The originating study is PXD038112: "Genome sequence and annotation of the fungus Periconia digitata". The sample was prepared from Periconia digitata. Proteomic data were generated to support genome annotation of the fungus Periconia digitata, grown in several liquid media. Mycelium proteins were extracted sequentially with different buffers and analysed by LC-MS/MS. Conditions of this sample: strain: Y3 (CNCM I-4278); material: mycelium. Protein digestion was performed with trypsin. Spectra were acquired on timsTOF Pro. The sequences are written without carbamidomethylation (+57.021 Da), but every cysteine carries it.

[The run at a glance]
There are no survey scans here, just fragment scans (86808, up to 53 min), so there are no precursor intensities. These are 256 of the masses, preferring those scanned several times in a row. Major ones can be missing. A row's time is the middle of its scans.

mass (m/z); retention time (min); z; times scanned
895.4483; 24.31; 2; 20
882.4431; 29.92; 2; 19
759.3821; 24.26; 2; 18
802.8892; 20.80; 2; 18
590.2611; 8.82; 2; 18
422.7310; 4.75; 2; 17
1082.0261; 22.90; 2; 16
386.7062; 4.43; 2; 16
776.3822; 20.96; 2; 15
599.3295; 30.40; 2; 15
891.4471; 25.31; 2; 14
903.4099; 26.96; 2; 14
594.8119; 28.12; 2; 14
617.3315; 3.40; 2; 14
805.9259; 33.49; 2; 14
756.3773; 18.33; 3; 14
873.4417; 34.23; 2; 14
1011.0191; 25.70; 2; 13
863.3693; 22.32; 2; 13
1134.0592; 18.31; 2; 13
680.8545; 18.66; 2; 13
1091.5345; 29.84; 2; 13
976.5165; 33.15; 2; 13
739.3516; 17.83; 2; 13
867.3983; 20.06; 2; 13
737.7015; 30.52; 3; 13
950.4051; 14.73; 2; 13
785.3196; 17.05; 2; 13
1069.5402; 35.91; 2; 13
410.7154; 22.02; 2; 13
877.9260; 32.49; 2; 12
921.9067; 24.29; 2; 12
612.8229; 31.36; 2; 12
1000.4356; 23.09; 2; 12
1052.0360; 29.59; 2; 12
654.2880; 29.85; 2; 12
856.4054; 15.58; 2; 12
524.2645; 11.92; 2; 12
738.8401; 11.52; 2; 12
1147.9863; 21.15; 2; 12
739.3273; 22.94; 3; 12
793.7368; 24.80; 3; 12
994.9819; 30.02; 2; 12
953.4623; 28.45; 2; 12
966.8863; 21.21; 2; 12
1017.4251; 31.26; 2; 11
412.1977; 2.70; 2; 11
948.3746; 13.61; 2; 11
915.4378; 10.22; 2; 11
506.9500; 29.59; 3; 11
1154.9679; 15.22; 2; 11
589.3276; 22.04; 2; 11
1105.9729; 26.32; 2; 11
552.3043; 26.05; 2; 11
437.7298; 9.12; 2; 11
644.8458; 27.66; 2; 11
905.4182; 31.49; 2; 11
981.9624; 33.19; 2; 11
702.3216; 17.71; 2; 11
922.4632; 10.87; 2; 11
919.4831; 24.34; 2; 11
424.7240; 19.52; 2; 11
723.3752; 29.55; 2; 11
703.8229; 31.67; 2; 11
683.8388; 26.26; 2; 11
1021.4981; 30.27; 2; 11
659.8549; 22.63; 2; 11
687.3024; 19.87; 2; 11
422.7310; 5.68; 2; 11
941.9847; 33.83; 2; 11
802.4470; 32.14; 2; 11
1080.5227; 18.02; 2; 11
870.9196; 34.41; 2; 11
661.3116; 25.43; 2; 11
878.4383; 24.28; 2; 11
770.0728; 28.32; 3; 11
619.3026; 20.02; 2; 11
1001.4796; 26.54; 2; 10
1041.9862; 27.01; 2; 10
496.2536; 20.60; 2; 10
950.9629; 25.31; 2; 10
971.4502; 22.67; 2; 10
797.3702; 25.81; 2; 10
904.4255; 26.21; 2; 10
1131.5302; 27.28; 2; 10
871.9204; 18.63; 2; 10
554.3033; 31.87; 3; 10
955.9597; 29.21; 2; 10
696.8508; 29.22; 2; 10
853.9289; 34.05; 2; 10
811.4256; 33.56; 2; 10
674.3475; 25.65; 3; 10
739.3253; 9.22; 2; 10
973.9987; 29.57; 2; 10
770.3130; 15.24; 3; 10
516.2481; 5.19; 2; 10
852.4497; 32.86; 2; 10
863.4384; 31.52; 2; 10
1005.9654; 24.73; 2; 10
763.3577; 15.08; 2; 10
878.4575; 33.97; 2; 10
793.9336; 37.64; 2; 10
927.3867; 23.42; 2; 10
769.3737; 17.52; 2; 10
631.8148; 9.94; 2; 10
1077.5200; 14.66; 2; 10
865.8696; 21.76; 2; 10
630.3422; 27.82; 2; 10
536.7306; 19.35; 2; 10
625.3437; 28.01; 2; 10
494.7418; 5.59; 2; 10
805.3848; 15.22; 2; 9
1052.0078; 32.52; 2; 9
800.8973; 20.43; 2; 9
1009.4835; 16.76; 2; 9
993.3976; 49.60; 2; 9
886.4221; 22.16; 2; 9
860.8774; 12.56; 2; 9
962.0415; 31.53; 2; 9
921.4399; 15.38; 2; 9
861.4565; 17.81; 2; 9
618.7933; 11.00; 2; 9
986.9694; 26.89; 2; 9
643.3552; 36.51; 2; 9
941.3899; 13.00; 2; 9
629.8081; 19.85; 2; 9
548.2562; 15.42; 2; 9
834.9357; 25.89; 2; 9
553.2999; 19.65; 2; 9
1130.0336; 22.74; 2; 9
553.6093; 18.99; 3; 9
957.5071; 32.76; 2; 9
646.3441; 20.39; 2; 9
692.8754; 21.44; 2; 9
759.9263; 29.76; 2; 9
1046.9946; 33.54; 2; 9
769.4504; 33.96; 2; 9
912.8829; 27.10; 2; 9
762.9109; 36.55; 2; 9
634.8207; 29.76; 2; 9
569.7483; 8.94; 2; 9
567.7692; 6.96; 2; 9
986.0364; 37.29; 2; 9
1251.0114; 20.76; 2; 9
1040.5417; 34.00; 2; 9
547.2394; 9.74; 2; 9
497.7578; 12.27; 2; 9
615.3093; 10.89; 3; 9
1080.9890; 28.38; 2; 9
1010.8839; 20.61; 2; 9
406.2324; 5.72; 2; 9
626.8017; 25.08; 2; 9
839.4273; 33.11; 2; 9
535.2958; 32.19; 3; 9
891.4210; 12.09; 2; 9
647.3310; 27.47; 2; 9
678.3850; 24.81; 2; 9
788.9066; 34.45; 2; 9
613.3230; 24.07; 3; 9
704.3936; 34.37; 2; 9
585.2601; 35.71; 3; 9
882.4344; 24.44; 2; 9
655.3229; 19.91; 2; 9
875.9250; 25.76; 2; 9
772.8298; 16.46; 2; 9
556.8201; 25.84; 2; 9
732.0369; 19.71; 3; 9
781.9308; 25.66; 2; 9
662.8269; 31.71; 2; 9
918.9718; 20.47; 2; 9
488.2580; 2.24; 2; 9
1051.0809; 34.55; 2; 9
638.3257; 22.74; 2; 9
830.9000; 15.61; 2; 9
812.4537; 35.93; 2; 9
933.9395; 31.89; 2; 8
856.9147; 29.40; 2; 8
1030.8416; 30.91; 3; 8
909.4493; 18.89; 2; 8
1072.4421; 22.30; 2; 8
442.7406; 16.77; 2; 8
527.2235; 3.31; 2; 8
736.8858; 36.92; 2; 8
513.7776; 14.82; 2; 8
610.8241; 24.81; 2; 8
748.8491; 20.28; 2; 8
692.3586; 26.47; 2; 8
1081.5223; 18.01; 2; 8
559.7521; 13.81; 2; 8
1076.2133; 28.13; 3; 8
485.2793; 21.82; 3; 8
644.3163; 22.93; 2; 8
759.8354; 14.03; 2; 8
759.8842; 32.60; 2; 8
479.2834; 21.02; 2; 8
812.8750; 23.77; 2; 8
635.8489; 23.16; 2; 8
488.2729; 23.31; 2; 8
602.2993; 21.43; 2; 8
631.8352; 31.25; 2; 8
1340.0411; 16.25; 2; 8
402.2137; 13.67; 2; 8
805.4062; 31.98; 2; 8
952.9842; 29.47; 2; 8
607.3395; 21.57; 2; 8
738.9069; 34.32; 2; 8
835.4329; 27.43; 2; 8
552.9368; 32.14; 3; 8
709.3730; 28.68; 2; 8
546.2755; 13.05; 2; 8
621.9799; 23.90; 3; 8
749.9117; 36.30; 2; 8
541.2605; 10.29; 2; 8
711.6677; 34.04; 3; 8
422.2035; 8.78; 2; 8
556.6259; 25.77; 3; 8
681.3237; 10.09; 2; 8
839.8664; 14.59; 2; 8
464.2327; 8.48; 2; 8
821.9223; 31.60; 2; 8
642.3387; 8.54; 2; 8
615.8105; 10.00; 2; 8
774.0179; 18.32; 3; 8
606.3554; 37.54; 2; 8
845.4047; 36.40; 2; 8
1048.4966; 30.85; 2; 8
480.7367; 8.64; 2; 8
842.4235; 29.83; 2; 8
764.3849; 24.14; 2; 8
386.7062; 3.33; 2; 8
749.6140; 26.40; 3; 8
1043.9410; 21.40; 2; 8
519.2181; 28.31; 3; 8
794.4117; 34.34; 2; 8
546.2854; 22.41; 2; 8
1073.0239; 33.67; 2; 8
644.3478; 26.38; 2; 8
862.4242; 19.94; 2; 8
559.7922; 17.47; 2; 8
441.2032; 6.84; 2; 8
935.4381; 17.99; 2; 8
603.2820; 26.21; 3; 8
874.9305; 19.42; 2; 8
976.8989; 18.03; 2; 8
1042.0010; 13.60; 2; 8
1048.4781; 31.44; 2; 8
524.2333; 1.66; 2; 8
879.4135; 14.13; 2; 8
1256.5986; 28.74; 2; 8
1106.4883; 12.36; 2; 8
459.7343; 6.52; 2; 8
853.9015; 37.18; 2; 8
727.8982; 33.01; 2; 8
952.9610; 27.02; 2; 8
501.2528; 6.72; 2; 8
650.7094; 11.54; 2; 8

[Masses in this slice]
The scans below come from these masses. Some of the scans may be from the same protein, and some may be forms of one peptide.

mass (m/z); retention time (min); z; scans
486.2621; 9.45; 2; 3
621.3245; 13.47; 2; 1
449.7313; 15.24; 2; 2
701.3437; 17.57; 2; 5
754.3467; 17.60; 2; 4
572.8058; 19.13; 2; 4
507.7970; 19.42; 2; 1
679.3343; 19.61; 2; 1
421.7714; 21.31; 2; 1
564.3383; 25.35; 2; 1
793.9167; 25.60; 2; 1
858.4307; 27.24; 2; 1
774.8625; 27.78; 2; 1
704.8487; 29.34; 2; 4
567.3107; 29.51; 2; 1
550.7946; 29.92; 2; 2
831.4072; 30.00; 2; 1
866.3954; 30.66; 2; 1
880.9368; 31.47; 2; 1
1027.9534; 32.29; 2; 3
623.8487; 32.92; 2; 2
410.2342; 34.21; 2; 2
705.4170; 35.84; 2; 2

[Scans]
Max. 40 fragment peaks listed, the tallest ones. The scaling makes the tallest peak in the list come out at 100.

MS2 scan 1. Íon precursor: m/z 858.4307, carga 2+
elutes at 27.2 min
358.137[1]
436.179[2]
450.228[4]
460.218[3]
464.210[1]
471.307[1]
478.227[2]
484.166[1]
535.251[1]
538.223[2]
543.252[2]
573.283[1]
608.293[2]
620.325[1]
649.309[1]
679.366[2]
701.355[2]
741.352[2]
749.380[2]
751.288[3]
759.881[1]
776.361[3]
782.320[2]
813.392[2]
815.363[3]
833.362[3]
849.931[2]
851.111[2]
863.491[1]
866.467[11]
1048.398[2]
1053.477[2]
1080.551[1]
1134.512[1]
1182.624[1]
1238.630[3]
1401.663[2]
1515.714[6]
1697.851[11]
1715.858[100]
Best candidate: TVNYGTDVPLLSGDHK (0.90)
Marked peaks: 436.179: int. NYGT, 460.218: b(4)-H2O, 478.227: b(4), 535.251: b(5), 543.252: y(5), 701.355: y(13) 2+, 749.380: y(14)-H2O 2+, 776.361: b(15)-H2O 2+, 833.362: b(8)-NH3, 849.931: prec-NH3 2+, 866.467: y(8), 1080.551: y(10), 1238.630: y(12), 1515.714: y(14), 1715.858: prec

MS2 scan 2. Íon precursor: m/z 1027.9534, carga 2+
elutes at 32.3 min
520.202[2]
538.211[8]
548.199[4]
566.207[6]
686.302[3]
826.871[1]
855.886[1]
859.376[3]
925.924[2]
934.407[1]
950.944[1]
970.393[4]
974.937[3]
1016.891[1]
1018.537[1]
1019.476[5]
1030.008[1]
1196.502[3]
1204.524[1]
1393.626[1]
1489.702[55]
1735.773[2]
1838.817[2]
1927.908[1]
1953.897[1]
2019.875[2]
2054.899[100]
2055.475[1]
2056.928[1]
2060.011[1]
Best candidate: ESEGYPPVNIDCDVEGFK (0.60)
Marked peaks: 538.211: a(5), 548.199: b(5)-H2O, 566.207: b(5), 826.871: y(14) 2+, 859.376: b(8), 1196.502: y(10), 1489.702: y(13), 1838.817: y(16), 2054.899: prec

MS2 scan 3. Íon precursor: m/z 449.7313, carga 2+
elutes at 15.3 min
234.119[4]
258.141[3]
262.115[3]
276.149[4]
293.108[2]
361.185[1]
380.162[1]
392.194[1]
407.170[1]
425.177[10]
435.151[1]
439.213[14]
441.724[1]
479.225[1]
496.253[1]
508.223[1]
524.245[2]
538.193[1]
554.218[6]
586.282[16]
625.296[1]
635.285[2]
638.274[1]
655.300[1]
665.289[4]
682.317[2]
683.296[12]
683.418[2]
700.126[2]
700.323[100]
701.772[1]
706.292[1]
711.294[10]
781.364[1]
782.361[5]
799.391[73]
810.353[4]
Best candidate: VVNFYEK (0.99)
Marked peaks: 258.141: y(2)-H2O, 361.185: int. VNF, 439.213: y(3), 586.282: y(4), 682.317: y(5)-H2O, 683.296: y(5)-NH3, 700.323: y(5), 782.361: y(6)-NH3, 799.391: y(6)

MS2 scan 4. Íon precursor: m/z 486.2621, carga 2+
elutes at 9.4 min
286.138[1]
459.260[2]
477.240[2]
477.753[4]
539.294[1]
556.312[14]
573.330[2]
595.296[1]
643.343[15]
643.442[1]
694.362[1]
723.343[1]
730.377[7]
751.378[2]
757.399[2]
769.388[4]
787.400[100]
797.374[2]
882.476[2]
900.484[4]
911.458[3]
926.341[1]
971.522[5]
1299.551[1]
Best candidate: AIGSSPNAVR (0.99)
Marked peaks: 459.260: y(4), 477.753: prec-NH3 2+, 539.294: y(5)-NH3, 556.312: y(5), 643.343: y(6), 730.377: y(7), 769.388: y(8)-H2O, 787.400: y(8), 882.476: y(9)-H2O, 900.484: y(9)

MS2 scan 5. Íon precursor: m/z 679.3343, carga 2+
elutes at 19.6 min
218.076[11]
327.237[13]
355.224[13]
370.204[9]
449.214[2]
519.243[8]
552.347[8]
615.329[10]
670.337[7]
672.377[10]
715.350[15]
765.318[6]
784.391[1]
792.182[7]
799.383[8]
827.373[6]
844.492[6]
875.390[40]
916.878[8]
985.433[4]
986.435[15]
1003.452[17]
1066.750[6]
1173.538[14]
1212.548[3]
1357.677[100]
Best candidate: LAGIQCPVGDEAK (0.90)
Marked peaks: 519.243: y(5), 670.337: prec-H2O 2+, 715.350: y(7), 875.390: y(8), 985.433: y(9)-H2O, 986.435: y(9)-NH3, 1003.452: y(9), 1173.538: y(11), 1357.677: prec

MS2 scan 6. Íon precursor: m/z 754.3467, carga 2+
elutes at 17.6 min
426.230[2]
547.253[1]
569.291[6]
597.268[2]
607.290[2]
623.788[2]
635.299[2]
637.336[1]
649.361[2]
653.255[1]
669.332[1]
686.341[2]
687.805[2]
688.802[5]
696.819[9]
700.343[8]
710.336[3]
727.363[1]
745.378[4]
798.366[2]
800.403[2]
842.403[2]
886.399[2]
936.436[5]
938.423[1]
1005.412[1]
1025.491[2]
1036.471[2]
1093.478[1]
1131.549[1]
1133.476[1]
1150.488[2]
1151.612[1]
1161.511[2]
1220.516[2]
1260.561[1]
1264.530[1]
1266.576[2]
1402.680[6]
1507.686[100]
Best candidate: AGLEMAHYYGGNKP (0.80)
Marked peaks: 547.253: b(10) 2+, 687.805: b(13)-H2O 2+, 696.819: b(13) 2+, 710.336: b(7), 798.366: y(7), 1036.471: b(9), 1093.478: b(10), 1150.488: b(11), 1264.530: b(12), 1266.576: y(11)

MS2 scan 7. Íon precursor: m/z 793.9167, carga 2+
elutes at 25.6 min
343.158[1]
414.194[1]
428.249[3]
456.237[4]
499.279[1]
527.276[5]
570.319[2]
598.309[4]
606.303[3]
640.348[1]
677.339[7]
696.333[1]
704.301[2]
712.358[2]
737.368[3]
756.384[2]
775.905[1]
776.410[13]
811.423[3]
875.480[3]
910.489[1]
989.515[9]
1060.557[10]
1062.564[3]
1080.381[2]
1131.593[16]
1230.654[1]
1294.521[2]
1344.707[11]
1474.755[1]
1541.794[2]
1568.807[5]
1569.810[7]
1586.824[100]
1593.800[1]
Best candidate: IEGGVAANVVAETASAK (0.99)
Marked peaks: 343.158: int. EGGV, 428.249: a(5), 456.237: b(5), 499.279: a(6), 527.276: b(6), 570.319: a(7), 598.309: b(7), 606.303: y(6), 677.339: y(7), 712.358: b(8), 737.368: y(16) 2+, 776.410: y(8), 811.423: b(9), 875.480: y(9), 910.489: b(10), 989.515: y(10), 1060.557: y(11), 1131.593: y(12), 1230.654: y(13), 1344.707: y(15), 1586.824: prec

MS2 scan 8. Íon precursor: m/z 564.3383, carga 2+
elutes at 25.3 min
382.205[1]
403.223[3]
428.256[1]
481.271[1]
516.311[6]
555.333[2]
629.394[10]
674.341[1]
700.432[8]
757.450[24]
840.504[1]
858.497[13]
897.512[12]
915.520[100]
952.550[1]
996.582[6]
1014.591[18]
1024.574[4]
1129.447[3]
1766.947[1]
Best candidate: IVGTGALIVER (0.99)
Marked peaks: 403.223: y(3), 481.271: b(6)-H2O, 516.311: y(4), 555.333: prec-H2O 2+, 629.394: y(5), 700.432: y(6), 757.450: y(7), 858.497: y(8), 897.512: y(9)-H2O, 915.520: y(9), 996.582: y(10)-H2O, 1014.591: y(10)

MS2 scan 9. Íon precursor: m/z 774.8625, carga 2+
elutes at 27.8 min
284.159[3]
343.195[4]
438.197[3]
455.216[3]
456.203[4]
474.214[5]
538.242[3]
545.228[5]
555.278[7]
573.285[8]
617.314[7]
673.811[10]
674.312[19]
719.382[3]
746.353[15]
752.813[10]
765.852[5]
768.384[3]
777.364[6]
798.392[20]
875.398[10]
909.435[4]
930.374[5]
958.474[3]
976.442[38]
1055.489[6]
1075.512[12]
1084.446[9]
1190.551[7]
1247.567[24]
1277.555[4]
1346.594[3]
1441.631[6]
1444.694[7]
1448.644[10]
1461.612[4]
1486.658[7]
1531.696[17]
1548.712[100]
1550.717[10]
Best candidate: TTVGDVTEEAWNAR (0.99)
Marked peaks: 284.159: b(3)-H2O, 438.197: y(7) 2+, 456.203: b(5)-H2O, 474.214: b(5), 555.278: b(6)-H2O, 573.285: b(6), 617.314: y(5), 673.811: y(12) 2+, 746.353: y(6), 765.852: prec-H2O 2+, 875.398: y(7), 976.442: y(8), 1075.512: y(9), 1190.551: y(10), 1247.567: y(11), 1548.712: prec

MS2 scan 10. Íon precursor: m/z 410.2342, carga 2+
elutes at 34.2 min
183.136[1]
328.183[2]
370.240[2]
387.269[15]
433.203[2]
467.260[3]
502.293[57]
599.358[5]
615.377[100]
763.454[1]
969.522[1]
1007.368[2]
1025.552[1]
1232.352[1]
Best candidate: GFLDVLR (0.95)
Marked peaks: 370.240: y(3)-NH3, 387.269: y(3), 433.203: b(4), 502.293: y(4), 615.377: y(5)

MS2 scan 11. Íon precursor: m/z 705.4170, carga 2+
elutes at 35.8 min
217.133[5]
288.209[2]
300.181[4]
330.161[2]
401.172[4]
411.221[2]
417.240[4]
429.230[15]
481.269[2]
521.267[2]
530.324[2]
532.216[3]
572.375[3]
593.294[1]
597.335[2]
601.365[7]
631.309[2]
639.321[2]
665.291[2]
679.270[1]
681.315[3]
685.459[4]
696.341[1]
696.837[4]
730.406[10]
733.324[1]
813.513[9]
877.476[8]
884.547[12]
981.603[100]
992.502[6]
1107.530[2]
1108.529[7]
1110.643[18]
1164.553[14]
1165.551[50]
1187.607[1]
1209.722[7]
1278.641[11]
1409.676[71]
Best candidate: SIVEPAGALALAGLK (0.99)
Marked peaks: 411.221: b(4)-H2O, 429.230: b(4), 572.375: y(6), 597.335: b(6), 685.459: y(7), 813.513: y(9), 884.547: y(10), 981.603: y(11), 1110.643: y(12), 1209.722: y(13)
Probably co-isolated: MIGDDFEALELR/2 at m/z 704.84, with 417.240: y(3), 530.324: y(4), 601.365: y(5), 679.270: b(6), 730.406: y(6), 877.476: y(7), 992.502: y(8), 1107.530: y(9), 1164.553: y(10)

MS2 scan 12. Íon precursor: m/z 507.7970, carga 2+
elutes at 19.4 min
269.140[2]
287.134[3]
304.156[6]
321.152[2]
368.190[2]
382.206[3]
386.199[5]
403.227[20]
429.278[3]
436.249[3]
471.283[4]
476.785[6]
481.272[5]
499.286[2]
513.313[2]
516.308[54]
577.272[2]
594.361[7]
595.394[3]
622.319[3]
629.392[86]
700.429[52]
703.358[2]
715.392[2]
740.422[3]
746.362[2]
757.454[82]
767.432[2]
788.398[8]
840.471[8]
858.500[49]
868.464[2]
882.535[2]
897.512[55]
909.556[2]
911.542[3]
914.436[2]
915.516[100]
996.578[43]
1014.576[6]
Compared with scan 8, this peptide measures about 113.08 Da lighter. Recurring here: that scan's y(3), y(4), y(5), y(6), y(7), y(8) and y(9).
Best candidate: VGTGALIVER (0.99)
Marked peaks: 287.134: y(2)-NH3, 304.156: y(2), 368.190: b(5)-H2O, 386.199: b(5), 403.227: y(3), 481.272: b(6)-H2O, 499.286: b(6), 516.308: y(4), 594.361: b(7)-H2O, 629.392: y(5), 700.429: y(6), 740.422: y(7)-NH3, 757.454: y(7), 840.471: b(9), 858.500: y(8), 897.512: y(9)-H2O, 915.516: y(9)

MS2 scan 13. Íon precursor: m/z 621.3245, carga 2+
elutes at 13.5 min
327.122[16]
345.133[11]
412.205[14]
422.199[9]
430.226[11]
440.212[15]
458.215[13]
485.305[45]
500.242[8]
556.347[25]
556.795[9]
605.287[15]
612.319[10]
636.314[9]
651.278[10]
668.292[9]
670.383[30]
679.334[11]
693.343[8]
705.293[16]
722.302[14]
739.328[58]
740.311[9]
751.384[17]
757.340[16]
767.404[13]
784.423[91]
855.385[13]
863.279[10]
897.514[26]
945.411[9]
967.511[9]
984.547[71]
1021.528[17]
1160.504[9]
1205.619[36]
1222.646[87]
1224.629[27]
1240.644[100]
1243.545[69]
Best candidate: EGASLNNAPIQK (0.99)
Marked peaks: 327.122: b(4)-H2O, 345.133: b(4), 430.226: a(5), 440.212: b(5)-H2O, 458.215: b(5), 485.305: y(4), 556.347: y(5), 556.795: y(11) 2+, 612.319: prec-H2O 2+, 668.292: b(7)-H2O, 670.383: y(6), 739.328: b(8)-H2O, 740.311: b(8)-NH3, 757.340: b(8), 767.404: y(7)-NH3, 784.423: y(7), 897.514: y(8), 967.511: y(9)-NH3, 984.547: y(9)

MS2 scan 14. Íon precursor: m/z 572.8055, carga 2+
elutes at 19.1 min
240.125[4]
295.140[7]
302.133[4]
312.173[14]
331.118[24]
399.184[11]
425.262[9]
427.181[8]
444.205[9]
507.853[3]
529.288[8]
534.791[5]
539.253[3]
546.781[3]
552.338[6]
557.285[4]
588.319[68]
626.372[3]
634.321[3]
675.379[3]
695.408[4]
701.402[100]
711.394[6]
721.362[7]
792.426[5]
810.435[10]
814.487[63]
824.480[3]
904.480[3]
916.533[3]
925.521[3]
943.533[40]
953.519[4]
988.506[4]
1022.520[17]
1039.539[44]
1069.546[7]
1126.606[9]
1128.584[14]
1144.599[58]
Best candidate: SNELLYLHR (0.99)
Marked peaks: 312.173: y(2), 331.118: b(3), 425.262: y(3), 427.181: b(4)-NH3, 444.205: b(4), 529.288: y(8) 2+, 557.285: b(5), 588.319: y(4), 701.402: y(5), 814.487: y(6), 925.521: y(7)-H2O, 943.533: y(7), 1144.599: prec

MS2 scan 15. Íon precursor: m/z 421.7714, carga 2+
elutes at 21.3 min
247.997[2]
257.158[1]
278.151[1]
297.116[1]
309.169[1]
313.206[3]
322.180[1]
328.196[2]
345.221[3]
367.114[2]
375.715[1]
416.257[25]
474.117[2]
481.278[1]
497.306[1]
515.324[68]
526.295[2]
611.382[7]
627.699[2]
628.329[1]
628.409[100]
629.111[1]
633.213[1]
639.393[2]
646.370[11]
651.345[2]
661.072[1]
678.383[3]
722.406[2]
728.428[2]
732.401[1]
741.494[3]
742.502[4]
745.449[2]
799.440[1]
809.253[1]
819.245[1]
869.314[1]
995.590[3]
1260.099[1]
Best candidate: TLIVAAVR (0.99)
Marked peaks: 257.158: y(2)-NH3, 328.196: y(3)-NH3, 345.221: y(3), 416.257: y(4), 515.324: y(5), 611.382: y(6)-NH3, 628.409: y(6), 741.494: y(7)

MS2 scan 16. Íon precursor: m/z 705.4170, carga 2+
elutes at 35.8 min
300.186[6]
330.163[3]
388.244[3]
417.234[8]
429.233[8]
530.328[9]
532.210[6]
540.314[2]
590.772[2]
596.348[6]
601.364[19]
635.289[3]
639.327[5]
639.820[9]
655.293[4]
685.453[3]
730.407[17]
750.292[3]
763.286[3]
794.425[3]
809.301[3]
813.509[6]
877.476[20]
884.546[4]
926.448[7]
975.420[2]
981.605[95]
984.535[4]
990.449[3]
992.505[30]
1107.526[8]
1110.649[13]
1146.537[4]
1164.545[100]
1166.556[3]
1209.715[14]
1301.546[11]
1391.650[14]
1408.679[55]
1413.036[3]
Same precursor as scan 11 and at about the same time. Shared peaks include that scan's b(4), y(7), y(9), y(10), y(11), y(12) and y(13).
Best candidate: SIVEPAGALALAGLK (0.90)
Marked peaks: 300.186: b(3), 429.233: b(4), 596.348: y(13)-H2O 2+, 685.453: y(7), 813.509: y(9), 884.546: y(10), 981.605: y(11), 1110.649: y(12), 1209.715: y(13)
Probably co-isolated: MIGDDFEALELR/2 at m/z 704.84, with 530.328: y(4), 601.364: y(5), 730.407: y(6), 877.476: y(7), 1107.526: y(9), 1164.545: y(10)

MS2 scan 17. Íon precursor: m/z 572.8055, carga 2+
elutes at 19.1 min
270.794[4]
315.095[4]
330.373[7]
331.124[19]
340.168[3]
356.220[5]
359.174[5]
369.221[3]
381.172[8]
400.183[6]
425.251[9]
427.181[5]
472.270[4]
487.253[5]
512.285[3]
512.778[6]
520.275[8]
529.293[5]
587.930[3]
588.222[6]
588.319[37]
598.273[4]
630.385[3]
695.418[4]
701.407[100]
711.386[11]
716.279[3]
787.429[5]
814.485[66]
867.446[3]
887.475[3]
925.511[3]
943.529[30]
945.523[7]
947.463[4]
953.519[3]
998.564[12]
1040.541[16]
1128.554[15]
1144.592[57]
Same precursor as scan 14 and at about the same time. Shared peaks include scan 14's b(3), y(4), y(5), y(6), y(7) and y(8) 2+.
Best candidate: SNELLYLHR (0.99)
Marked peaks: 331.124: b(3), 427.181: b(4)-NH3, 472.270: y(7) 2+, 529.293: y(8) 2+, 588.319: y(4), 701.407: y(5), 814.485: y(6), 925.511: y(7)-H2O, 943.529: y(7), 1040.541: y(8)-NH3

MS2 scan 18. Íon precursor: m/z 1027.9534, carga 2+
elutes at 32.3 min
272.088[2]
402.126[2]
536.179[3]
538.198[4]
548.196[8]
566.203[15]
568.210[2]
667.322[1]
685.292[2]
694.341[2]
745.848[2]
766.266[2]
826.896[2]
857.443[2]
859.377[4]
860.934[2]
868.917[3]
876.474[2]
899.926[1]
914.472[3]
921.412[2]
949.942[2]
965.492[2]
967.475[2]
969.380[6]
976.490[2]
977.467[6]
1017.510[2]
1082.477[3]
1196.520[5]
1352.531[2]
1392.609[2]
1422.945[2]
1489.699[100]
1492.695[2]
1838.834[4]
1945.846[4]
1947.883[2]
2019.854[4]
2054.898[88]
Best candidate: ESEGYPPVNIDCDVEGFK (0.90)
Marked peaks: 548.196: b(5)-H2O, 566.203: b(5), 694.341: y(6), 826.896: y(14) 2+, 859.377: b(8), 969.380: y(8), 1082.477: y(9), 1196.520: y(10), 1489.699: y(13), 1838.834: y(16), 2054.898: prec

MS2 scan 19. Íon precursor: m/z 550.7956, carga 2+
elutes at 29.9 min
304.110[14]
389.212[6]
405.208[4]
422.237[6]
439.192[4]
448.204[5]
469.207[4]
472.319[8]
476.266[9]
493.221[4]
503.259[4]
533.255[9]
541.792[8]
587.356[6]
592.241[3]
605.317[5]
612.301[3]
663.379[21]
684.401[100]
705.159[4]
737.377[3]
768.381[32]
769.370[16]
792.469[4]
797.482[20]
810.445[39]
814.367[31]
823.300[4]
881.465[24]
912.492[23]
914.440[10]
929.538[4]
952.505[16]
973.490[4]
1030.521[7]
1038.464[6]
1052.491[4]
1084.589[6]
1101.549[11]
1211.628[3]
Best candidate: STDLPDLIAR (0.90)
Marked peaks: 304.110: b(3), 472.319: y(4), 541.792: prec-H2O 2+, 587.356: y(5), 684.401: y(6), 797.482: y(7), 912.492: y(8)

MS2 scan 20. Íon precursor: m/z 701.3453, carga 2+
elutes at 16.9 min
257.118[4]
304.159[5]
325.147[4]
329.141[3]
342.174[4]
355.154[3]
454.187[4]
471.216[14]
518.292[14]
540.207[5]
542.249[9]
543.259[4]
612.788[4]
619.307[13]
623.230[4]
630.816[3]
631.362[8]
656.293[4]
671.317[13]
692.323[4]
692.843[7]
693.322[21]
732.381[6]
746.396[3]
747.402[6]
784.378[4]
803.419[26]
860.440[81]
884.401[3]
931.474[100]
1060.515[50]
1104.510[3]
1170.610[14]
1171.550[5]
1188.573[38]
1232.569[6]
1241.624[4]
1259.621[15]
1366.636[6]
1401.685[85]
Best candidate: AAAQEAGGDLTIER (0.99)
Marked peaks: 304.159: y(2), 325.147: b(4)-NH3, 329.141: int. AQE, 342.174: b(4), 454.187: b(5)-NH3, 471.216: b(5), 518.292: y(4), 542.249: b(6), 656.293: b(8), 746.396: y(6), 803.419: y(7), 860.440: y(8), 884.401: b(10), 931.474: y(9), 1060.515: y(10), 1171.550: y(11)-NH3, 1188.573: y(11), 1259.621: y(12), 1401.685: prec

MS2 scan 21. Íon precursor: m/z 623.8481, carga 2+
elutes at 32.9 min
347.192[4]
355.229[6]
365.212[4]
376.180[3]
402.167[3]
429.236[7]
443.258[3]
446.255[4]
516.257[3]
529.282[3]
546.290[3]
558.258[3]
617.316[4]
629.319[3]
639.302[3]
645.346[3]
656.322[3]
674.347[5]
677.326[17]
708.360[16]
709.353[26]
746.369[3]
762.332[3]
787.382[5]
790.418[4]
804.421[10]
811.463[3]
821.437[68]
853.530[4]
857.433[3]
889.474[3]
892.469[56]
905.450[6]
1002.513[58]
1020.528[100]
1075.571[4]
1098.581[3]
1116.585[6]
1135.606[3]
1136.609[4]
Best candidate: IIQALDFVAEK (0.99)
Marked peaks: 347.192: y(3), 355.229: b(3), 429.236: y(4)-NH3, 446.255: y(4), 708.360: y(6), 804.421: y(7)-NH3, 821.437: y(7), 892.469: y(8), 1002.513: y(9)-H2O, 1020.528: y(9), 1116.585: y(10)-NH3

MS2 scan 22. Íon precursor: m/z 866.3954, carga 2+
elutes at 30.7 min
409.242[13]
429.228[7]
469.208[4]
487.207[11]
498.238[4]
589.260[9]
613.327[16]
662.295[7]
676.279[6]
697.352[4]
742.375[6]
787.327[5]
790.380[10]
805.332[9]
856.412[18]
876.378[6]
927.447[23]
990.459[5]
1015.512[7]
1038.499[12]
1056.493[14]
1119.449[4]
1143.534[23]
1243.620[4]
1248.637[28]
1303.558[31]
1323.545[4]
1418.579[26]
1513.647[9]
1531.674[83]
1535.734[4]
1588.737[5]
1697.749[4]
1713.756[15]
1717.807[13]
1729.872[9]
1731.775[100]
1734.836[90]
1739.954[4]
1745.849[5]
Best candidate: SILDCSEANEGFYVK (0.99)
Marked peaks: 409.242: y(3), 429.228: b(4), 589.260: b(5), 613.327: y(5), 676.279: b(6), 742.375: y(6), 787.327: b(7)-H2O, 805.332: b(7), 856.412: y(7), 876.378: b(8), 927.447: y(8), 1038.499: y(9)-H2O, 1056.493: y(9), 1119.449: b(10), 1143.534: y(10), 1303.558: y(11), 1323.545: b(12), 1418.579: y(12), 1513.647: y(13)-H2O, 1531.674: y(13), 1731.775: prec

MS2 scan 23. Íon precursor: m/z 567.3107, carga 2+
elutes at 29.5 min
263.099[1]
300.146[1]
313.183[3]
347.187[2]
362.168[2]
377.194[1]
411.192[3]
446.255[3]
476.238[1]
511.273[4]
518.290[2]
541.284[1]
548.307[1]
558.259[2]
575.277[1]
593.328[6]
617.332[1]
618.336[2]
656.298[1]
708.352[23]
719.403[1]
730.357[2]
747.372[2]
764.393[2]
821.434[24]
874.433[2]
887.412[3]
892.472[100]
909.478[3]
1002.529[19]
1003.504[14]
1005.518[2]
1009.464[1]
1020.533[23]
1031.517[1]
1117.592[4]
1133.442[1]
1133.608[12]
Relative to scan 21, the neutral mass is about 113.07 Da lighter. The peaks in common include that scan's y(3), y(4), y(6), y(7), y(8) and y(9).
Best candidate: IQALDFVAEK (0.99)
Marked peaks: 263.099: int. DF, 313.183: b(3), 347.187: y(3), 362.168: int. DFV, 446.255: y(4), 541.284: b(5), 593.328: y(5), 708.352: y(6), 821.434: y(7), 892.472: y(8), 1002.529: y(9)-H2O, 1003.504: y(9)-NH3, 1020.533: y(9), 1133.608: prec

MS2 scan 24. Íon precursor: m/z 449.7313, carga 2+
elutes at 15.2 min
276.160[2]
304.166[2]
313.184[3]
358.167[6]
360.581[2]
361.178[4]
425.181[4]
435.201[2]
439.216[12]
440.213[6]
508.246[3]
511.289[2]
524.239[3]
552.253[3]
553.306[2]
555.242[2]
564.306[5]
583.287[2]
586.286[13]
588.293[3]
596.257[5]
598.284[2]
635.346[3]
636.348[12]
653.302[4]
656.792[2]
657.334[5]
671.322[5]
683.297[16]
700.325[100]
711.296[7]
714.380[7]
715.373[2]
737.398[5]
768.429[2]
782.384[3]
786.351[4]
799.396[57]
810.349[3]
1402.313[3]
Same precursor as scan 3 and at about the same time. Recurring here: that scan's y(3), y(4), y(5) and y(6).
Best candidate: VVNFYEK (0.99)
Marked peaks: 313.184: b(3), 425.181: int. NFY, 439.216: y(3), 586.286: y(4), 683.297: y(5)-NH3, 700.325: y(5), 799.396: y(6)

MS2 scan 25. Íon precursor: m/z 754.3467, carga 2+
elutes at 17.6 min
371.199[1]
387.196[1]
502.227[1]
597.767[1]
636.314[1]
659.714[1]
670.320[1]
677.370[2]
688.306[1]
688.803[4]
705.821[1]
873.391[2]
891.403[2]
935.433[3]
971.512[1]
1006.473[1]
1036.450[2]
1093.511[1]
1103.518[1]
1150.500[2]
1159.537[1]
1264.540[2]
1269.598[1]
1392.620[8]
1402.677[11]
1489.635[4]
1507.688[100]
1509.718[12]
Best candidate: AGLEMAHYYGGNKP (0.90)
Marked peaks: 371.199: b(4), 502.227: b(5), 688.306: b(13)-NH3 2+, 873.391: b(8), 935.433: y(8), 1006.473: y(9), 1036.450: b(9), 1150.500: b(11), 1264.540: b(12), 1392.620: b(13), 1507.688: prec

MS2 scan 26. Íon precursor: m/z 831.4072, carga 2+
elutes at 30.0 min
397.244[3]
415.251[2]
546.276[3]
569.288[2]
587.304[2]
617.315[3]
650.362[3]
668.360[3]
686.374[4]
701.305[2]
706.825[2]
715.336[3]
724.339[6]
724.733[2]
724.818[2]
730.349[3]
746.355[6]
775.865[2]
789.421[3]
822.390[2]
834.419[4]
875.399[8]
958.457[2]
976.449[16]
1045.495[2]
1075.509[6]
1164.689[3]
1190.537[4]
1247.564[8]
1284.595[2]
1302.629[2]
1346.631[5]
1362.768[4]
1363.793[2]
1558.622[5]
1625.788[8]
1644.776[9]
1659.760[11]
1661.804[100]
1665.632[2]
Relative to scan 9, this peptide measures about 113.09 Da heavier. The peaks in common include scan 9's y(5), y(6), y(7), y(8), y(9), y(10) and y(11). Shifted by that mass: that scan's b(5) to 587.304 (b(6) here), b(6) to 686.374 (b(7) here).
Best candidate: LTTVGDVTEEAWNAR (0.99)
Marked peaks: 397.244: b(4)-H2O, 415.251: b(4), 546.276: y(4), 569.288: b(6)-H2O, 587.304: b(6), 617.315: y(5), 668.360: b(7)-H2O, 686.374: b(7), 715.336: y(13)-H2O 2+, 724.339: y(13) 2+, 746.355: y(6), 822.390: prec-H2O 2+, 875.399: y(7), 976.449: y(8), 1045.495: b(10), 1075.509: y(9), 1190.537: y(10), 1247.564: y(11), 1284.595: b(12)-H2O, 1302.629: b(12), 1346.631: y(12), 1661.804: prec

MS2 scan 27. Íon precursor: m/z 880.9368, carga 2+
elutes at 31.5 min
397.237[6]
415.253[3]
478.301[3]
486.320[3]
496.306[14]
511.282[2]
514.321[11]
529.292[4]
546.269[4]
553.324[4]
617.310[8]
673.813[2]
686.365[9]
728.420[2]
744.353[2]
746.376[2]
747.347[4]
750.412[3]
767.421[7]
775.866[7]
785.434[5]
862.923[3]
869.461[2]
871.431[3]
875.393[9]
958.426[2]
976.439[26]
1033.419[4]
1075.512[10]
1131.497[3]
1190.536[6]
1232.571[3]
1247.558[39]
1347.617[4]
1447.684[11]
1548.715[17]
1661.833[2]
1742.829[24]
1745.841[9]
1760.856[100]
Compared with scan 26, the neutral mass is about 99.06 Da heavier. Recurring here: that scan's y(4), y(5), y(7), y(8), y(9), y(10) and y(11). Shifted by that mass: that scan's b(4) to 514.321 (b(5) here), b(6) to 686.365 (b(7) here), b(7) to 785.434 (b(8) here).
Best candidate: VLTTVGDVTEEAWNAR (0.99)
Marked peaks: 397.237: b(4)-H2O, 415.253: b(4), 496.306: b(5)-H2O, 514.321: b(5), 546.269: y(4), 553.324: b(6)-H2O, 617.310: y(5), 673.813: y(12) 2+, 686.365: b(7), 767.421: b(8)-H2O, 785.434: b(8), 875.393: y(7), 958.426: y(8)-H2O, 976.439: y(8), 1075.512: y(9), 1190.536: y(10), 1247.558: y(11), 1447.684: y(13), 1548.715: y(14), 1760.856: prec

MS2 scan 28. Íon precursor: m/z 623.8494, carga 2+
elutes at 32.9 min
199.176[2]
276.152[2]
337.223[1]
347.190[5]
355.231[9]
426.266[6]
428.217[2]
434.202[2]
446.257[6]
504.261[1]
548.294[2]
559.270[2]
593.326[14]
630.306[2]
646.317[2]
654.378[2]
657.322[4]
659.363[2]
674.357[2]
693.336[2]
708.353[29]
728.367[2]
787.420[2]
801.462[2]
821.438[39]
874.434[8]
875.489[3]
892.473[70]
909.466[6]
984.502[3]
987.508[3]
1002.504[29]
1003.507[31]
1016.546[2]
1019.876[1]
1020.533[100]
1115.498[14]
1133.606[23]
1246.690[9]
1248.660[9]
The same precursor as scan 21 and at about the same time. Recurring here: scan 21's b(3), y(3), y(4), y(6), y(7), y(8) and y(9).
Best candidate: IIQALDFVAEK (0.99)
Marked peaks: 199.176: a(2), 276.152: y(2), 337.223: b(3)-H2O, 347.190: y(3), 355.231: b(3), 426.266: b(4), 446.257: y(4), 593.326: y(5), 654.378: b(6), 708.353: y(6), 821.438: y(7), 892.473: y(8), 1002.504: y(9)-H2O, 1003.507: y(9)-NH3, 1020.533: y(9), 1133.606: y(10), 1246.690: prec

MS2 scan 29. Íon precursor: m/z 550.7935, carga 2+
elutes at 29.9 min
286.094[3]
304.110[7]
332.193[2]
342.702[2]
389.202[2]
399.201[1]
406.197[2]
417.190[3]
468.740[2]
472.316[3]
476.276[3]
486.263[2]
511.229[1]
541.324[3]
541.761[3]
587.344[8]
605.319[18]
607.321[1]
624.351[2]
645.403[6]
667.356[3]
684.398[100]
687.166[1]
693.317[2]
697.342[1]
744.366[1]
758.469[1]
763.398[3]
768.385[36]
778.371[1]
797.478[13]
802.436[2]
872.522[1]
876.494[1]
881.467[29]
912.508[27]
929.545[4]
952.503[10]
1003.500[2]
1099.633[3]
The same precursor as scan 19 and at about the same time. Recurring here: that scan's b(3), y(4), y(5), y(6), y(7) and y(8).
Best candidate: STDLPDLIAR (0.99)
Marked peaks: 304.110: b(3), 342.702: y(6) 2+, 417.190: b(4), 472.316: y(4), 587.344: y(5), 684.398: y(6), 797.478: y(7), 912.508: y(8)

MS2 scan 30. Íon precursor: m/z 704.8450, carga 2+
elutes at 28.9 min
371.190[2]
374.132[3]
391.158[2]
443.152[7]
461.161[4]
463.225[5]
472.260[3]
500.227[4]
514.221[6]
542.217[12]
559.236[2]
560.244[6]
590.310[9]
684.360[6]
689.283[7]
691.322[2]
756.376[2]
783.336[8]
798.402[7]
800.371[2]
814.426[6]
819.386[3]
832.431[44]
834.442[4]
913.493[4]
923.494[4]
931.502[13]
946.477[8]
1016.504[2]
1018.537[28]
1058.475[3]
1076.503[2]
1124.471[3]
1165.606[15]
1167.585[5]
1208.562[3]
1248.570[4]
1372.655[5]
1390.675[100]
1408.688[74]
Best candidate: QDFSVELQEVSK (0.99)
Marked peaks: 371.190: int. ELQ, 374.132: b(3)-NH3, 391.158: b(3), 461.161: b(4)-NH3, 590.310: y(5), 689.283: b(6)-NH3, 814.426: y(7)-H2O, 819.386: b(7), 832.431: y(7), 913.493: y(8)-H2O, 931.502: y(8), 1018.537: y(9), 1058.475: b(9)-H2O, 1165.606: y(10), 1408.688: prec

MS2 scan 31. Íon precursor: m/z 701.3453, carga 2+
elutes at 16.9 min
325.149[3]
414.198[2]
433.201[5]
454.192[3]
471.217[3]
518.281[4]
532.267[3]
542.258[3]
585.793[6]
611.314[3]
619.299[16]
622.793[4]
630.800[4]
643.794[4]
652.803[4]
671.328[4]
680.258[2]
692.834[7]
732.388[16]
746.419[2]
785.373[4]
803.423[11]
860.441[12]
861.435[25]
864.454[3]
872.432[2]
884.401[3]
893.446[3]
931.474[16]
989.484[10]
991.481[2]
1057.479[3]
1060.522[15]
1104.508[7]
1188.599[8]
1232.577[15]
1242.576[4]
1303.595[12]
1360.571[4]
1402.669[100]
The same precursor as scan 20 and at about the same time. Shared peaks include scan 20's b(5), b(6), b(10), y(7), y(8), y(9), y(10) and y(11).
Best candidate: AAAQEAGGDLTIER (0.99)
Marked peaks: 325.149: b(4)-NH3, 454.192: b(5)-NH3, 471.217: b(5), 542.258: b(6), 585.793: y(11)-H2O 2+, 692.834: prec-NH3 2+, 746.419: y(6), 803.423: y(7), 860.441: y(8), 884.401: b(10), 931.474: y(9), 1060.522: y(10), 1188.599: y(11), 1242.576: y(12)-NH3

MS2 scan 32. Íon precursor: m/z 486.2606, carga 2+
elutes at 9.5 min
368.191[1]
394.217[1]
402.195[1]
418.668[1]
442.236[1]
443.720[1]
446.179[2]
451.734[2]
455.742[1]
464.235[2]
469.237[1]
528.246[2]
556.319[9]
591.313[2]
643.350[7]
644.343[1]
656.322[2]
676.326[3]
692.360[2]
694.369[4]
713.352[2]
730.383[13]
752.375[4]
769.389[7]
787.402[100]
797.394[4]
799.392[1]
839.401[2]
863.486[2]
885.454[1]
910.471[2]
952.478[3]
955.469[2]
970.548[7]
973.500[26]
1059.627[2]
Same precursor as scan 4 and at about the same time. The peaks in common include scan 4's y(5), y(6), y(7) and y(8).
Best candidate: AIGSSPNAVR (0.90)
Marked peaks: 442.236: y(4)-NH3, 556.319: y(5), 643.350: y(6), 713.352: y(7)-NH3, 730.383: y(7), 769.389: y(8)-H2O, 787.402: y(8)

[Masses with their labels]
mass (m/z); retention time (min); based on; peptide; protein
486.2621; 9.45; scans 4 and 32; AIGSSPNAVR; Mitochondrial F1F0 ATP synthase subunit F (A0A9W4UBD1)
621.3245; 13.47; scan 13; EGASLNNAPIQK; RNA helicase (A0A9W4UTI4)
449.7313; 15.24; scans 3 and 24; VVNFYEK; Mitochondrial F1F0 ATP synthase subunit F (A0A9W4UBD1)
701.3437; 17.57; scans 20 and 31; AAAQEAGGDLTIER; Peptidase M20 dimerisation domain-containing protein (A0A9W4XV39)
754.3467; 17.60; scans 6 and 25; AGLEMAHYYGGNKP; Glucosamine 6-phosphate N-acetyltransferase (A0A9W4U2Y5)
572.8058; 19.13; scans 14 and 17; SNELLYLHR; Peptidase M20 dimerisation domain-containing protein (A0A9W4XV39)
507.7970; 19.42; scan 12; VGTGALIVER; Glucosamine 6-phosphate N-acetyltransferase (A0A9W4U2Y5)
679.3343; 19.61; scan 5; LAGIQCPVGDEAK; Threonine dehydratase (A0A9W4UI29)
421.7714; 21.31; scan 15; TLIVAAVR; Peptidase M20 dimerisation domain-containing protein (A0A9W4XV39)
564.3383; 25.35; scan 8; IVGTGALIVER; Glucosamine 6-phosphate N-acetyltransferase (A0A9W4U2Y5)
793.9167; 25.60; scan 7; IEGGVAANVVAETASAK; Peptidase M20 dimerisation domain-containing protein (A0A9W4XV39)
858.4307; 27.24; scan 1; TVNYGTDVPLLSGDHK; Peptidase M20 dimerisation domain-containing protein (A0A9W4XV39)
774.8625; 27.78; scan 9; TTVGDVTEEAWNAR; Glucosamine 6-phosphate N-acetyltransferase (A0A9W4U2Y5)
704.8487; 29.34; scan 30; QDFSVELQEVSK; Peptidase M20 dimerisation domain-containing protein (A0A9W4XV39)
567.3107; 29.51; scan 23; IQALDFVAEK; Glucosamine 6-phosphate N-acetyltransferase (A0A9W4U2Y5)
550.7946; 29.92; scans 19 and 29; STDLPDLIAR; Threonine dehydratase (A0A9W4UI29)
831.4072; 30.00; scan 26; LTTVGDVTEEAWNAR; Glucosamine 6-phosphate N-acetyltransferase (A0A9W4U2Y5)
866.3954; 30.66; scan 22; SILDCSEANEGFYVK; Glucosamine 6-phosphate N-acetyltransferase (A0A9W4U2Y5)
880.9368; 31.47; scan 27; VLTTVGDVTEEAWNAR; Glucosamine 6-phosphate N-acetyltransferase (A0A9W4U2Y5)
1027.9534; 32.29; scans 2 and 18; ESEGYPPVNIDCDVEGFK; Peptidase M20 dimerisation domain-containing protein (A0A9W4XV39)
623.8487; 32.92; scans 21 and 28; IIQALDFVAEK; Glucosamine 6-phosphate N-acetyltransferase (A0A9W4U2Y5)
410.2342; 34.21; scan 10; GFLDVLR; Glucosamine 6-phosphate N-acetyltransferase (A0A9W4U2Y5)
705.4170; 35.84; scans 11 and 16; SIVEPAGALALAGLK; Threonine dehydratase (A0A9W4UI29)

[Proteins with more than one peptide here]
- Scans 1, 7, 14, 15, 17, 18, 20, 30 and 31: 7 peptides of Peptidase M20 dimerisation domain-containing protein (PDIGIT_LOCUS15025, A0A9W4XV39). These scans cover residues 30-38, 64-75, 253-269, 295-326, 329-344 and 377-384 of its 395 residues. Scan 2 may belong here too.
- Scans 3, 4, 24 and 32: 2 peptides of Mitochondrial F1F0 ATP synthase subunit F (PDIGIT_LOCUS5569, A0A9W4UBD1). These scans cover residues 17-26 and 30-36 of its 97 residues.
- Scans 5, 11, 16, 19 and 29: 3 peptides of Threonine dehydratase (PDIGIT_LOCUS9189, A0A9W4UI29). These scans cover residues 336-350, 446-455 and 532-544 of its 571 residues.
- Scans 8, 9, 10, 12, 21, 22, 23, 25, 26, 27 and 28: 10 peptides of Glucosamine 6-phosphate N-acetyltransferase (PDIGIT_LOCUS1484, A0A9W4U2Y5). These scans cover residues 45-67, 90-100, 130-140, 146-160 and 166-179 of its 184 residues. Scan 6 may belong here too.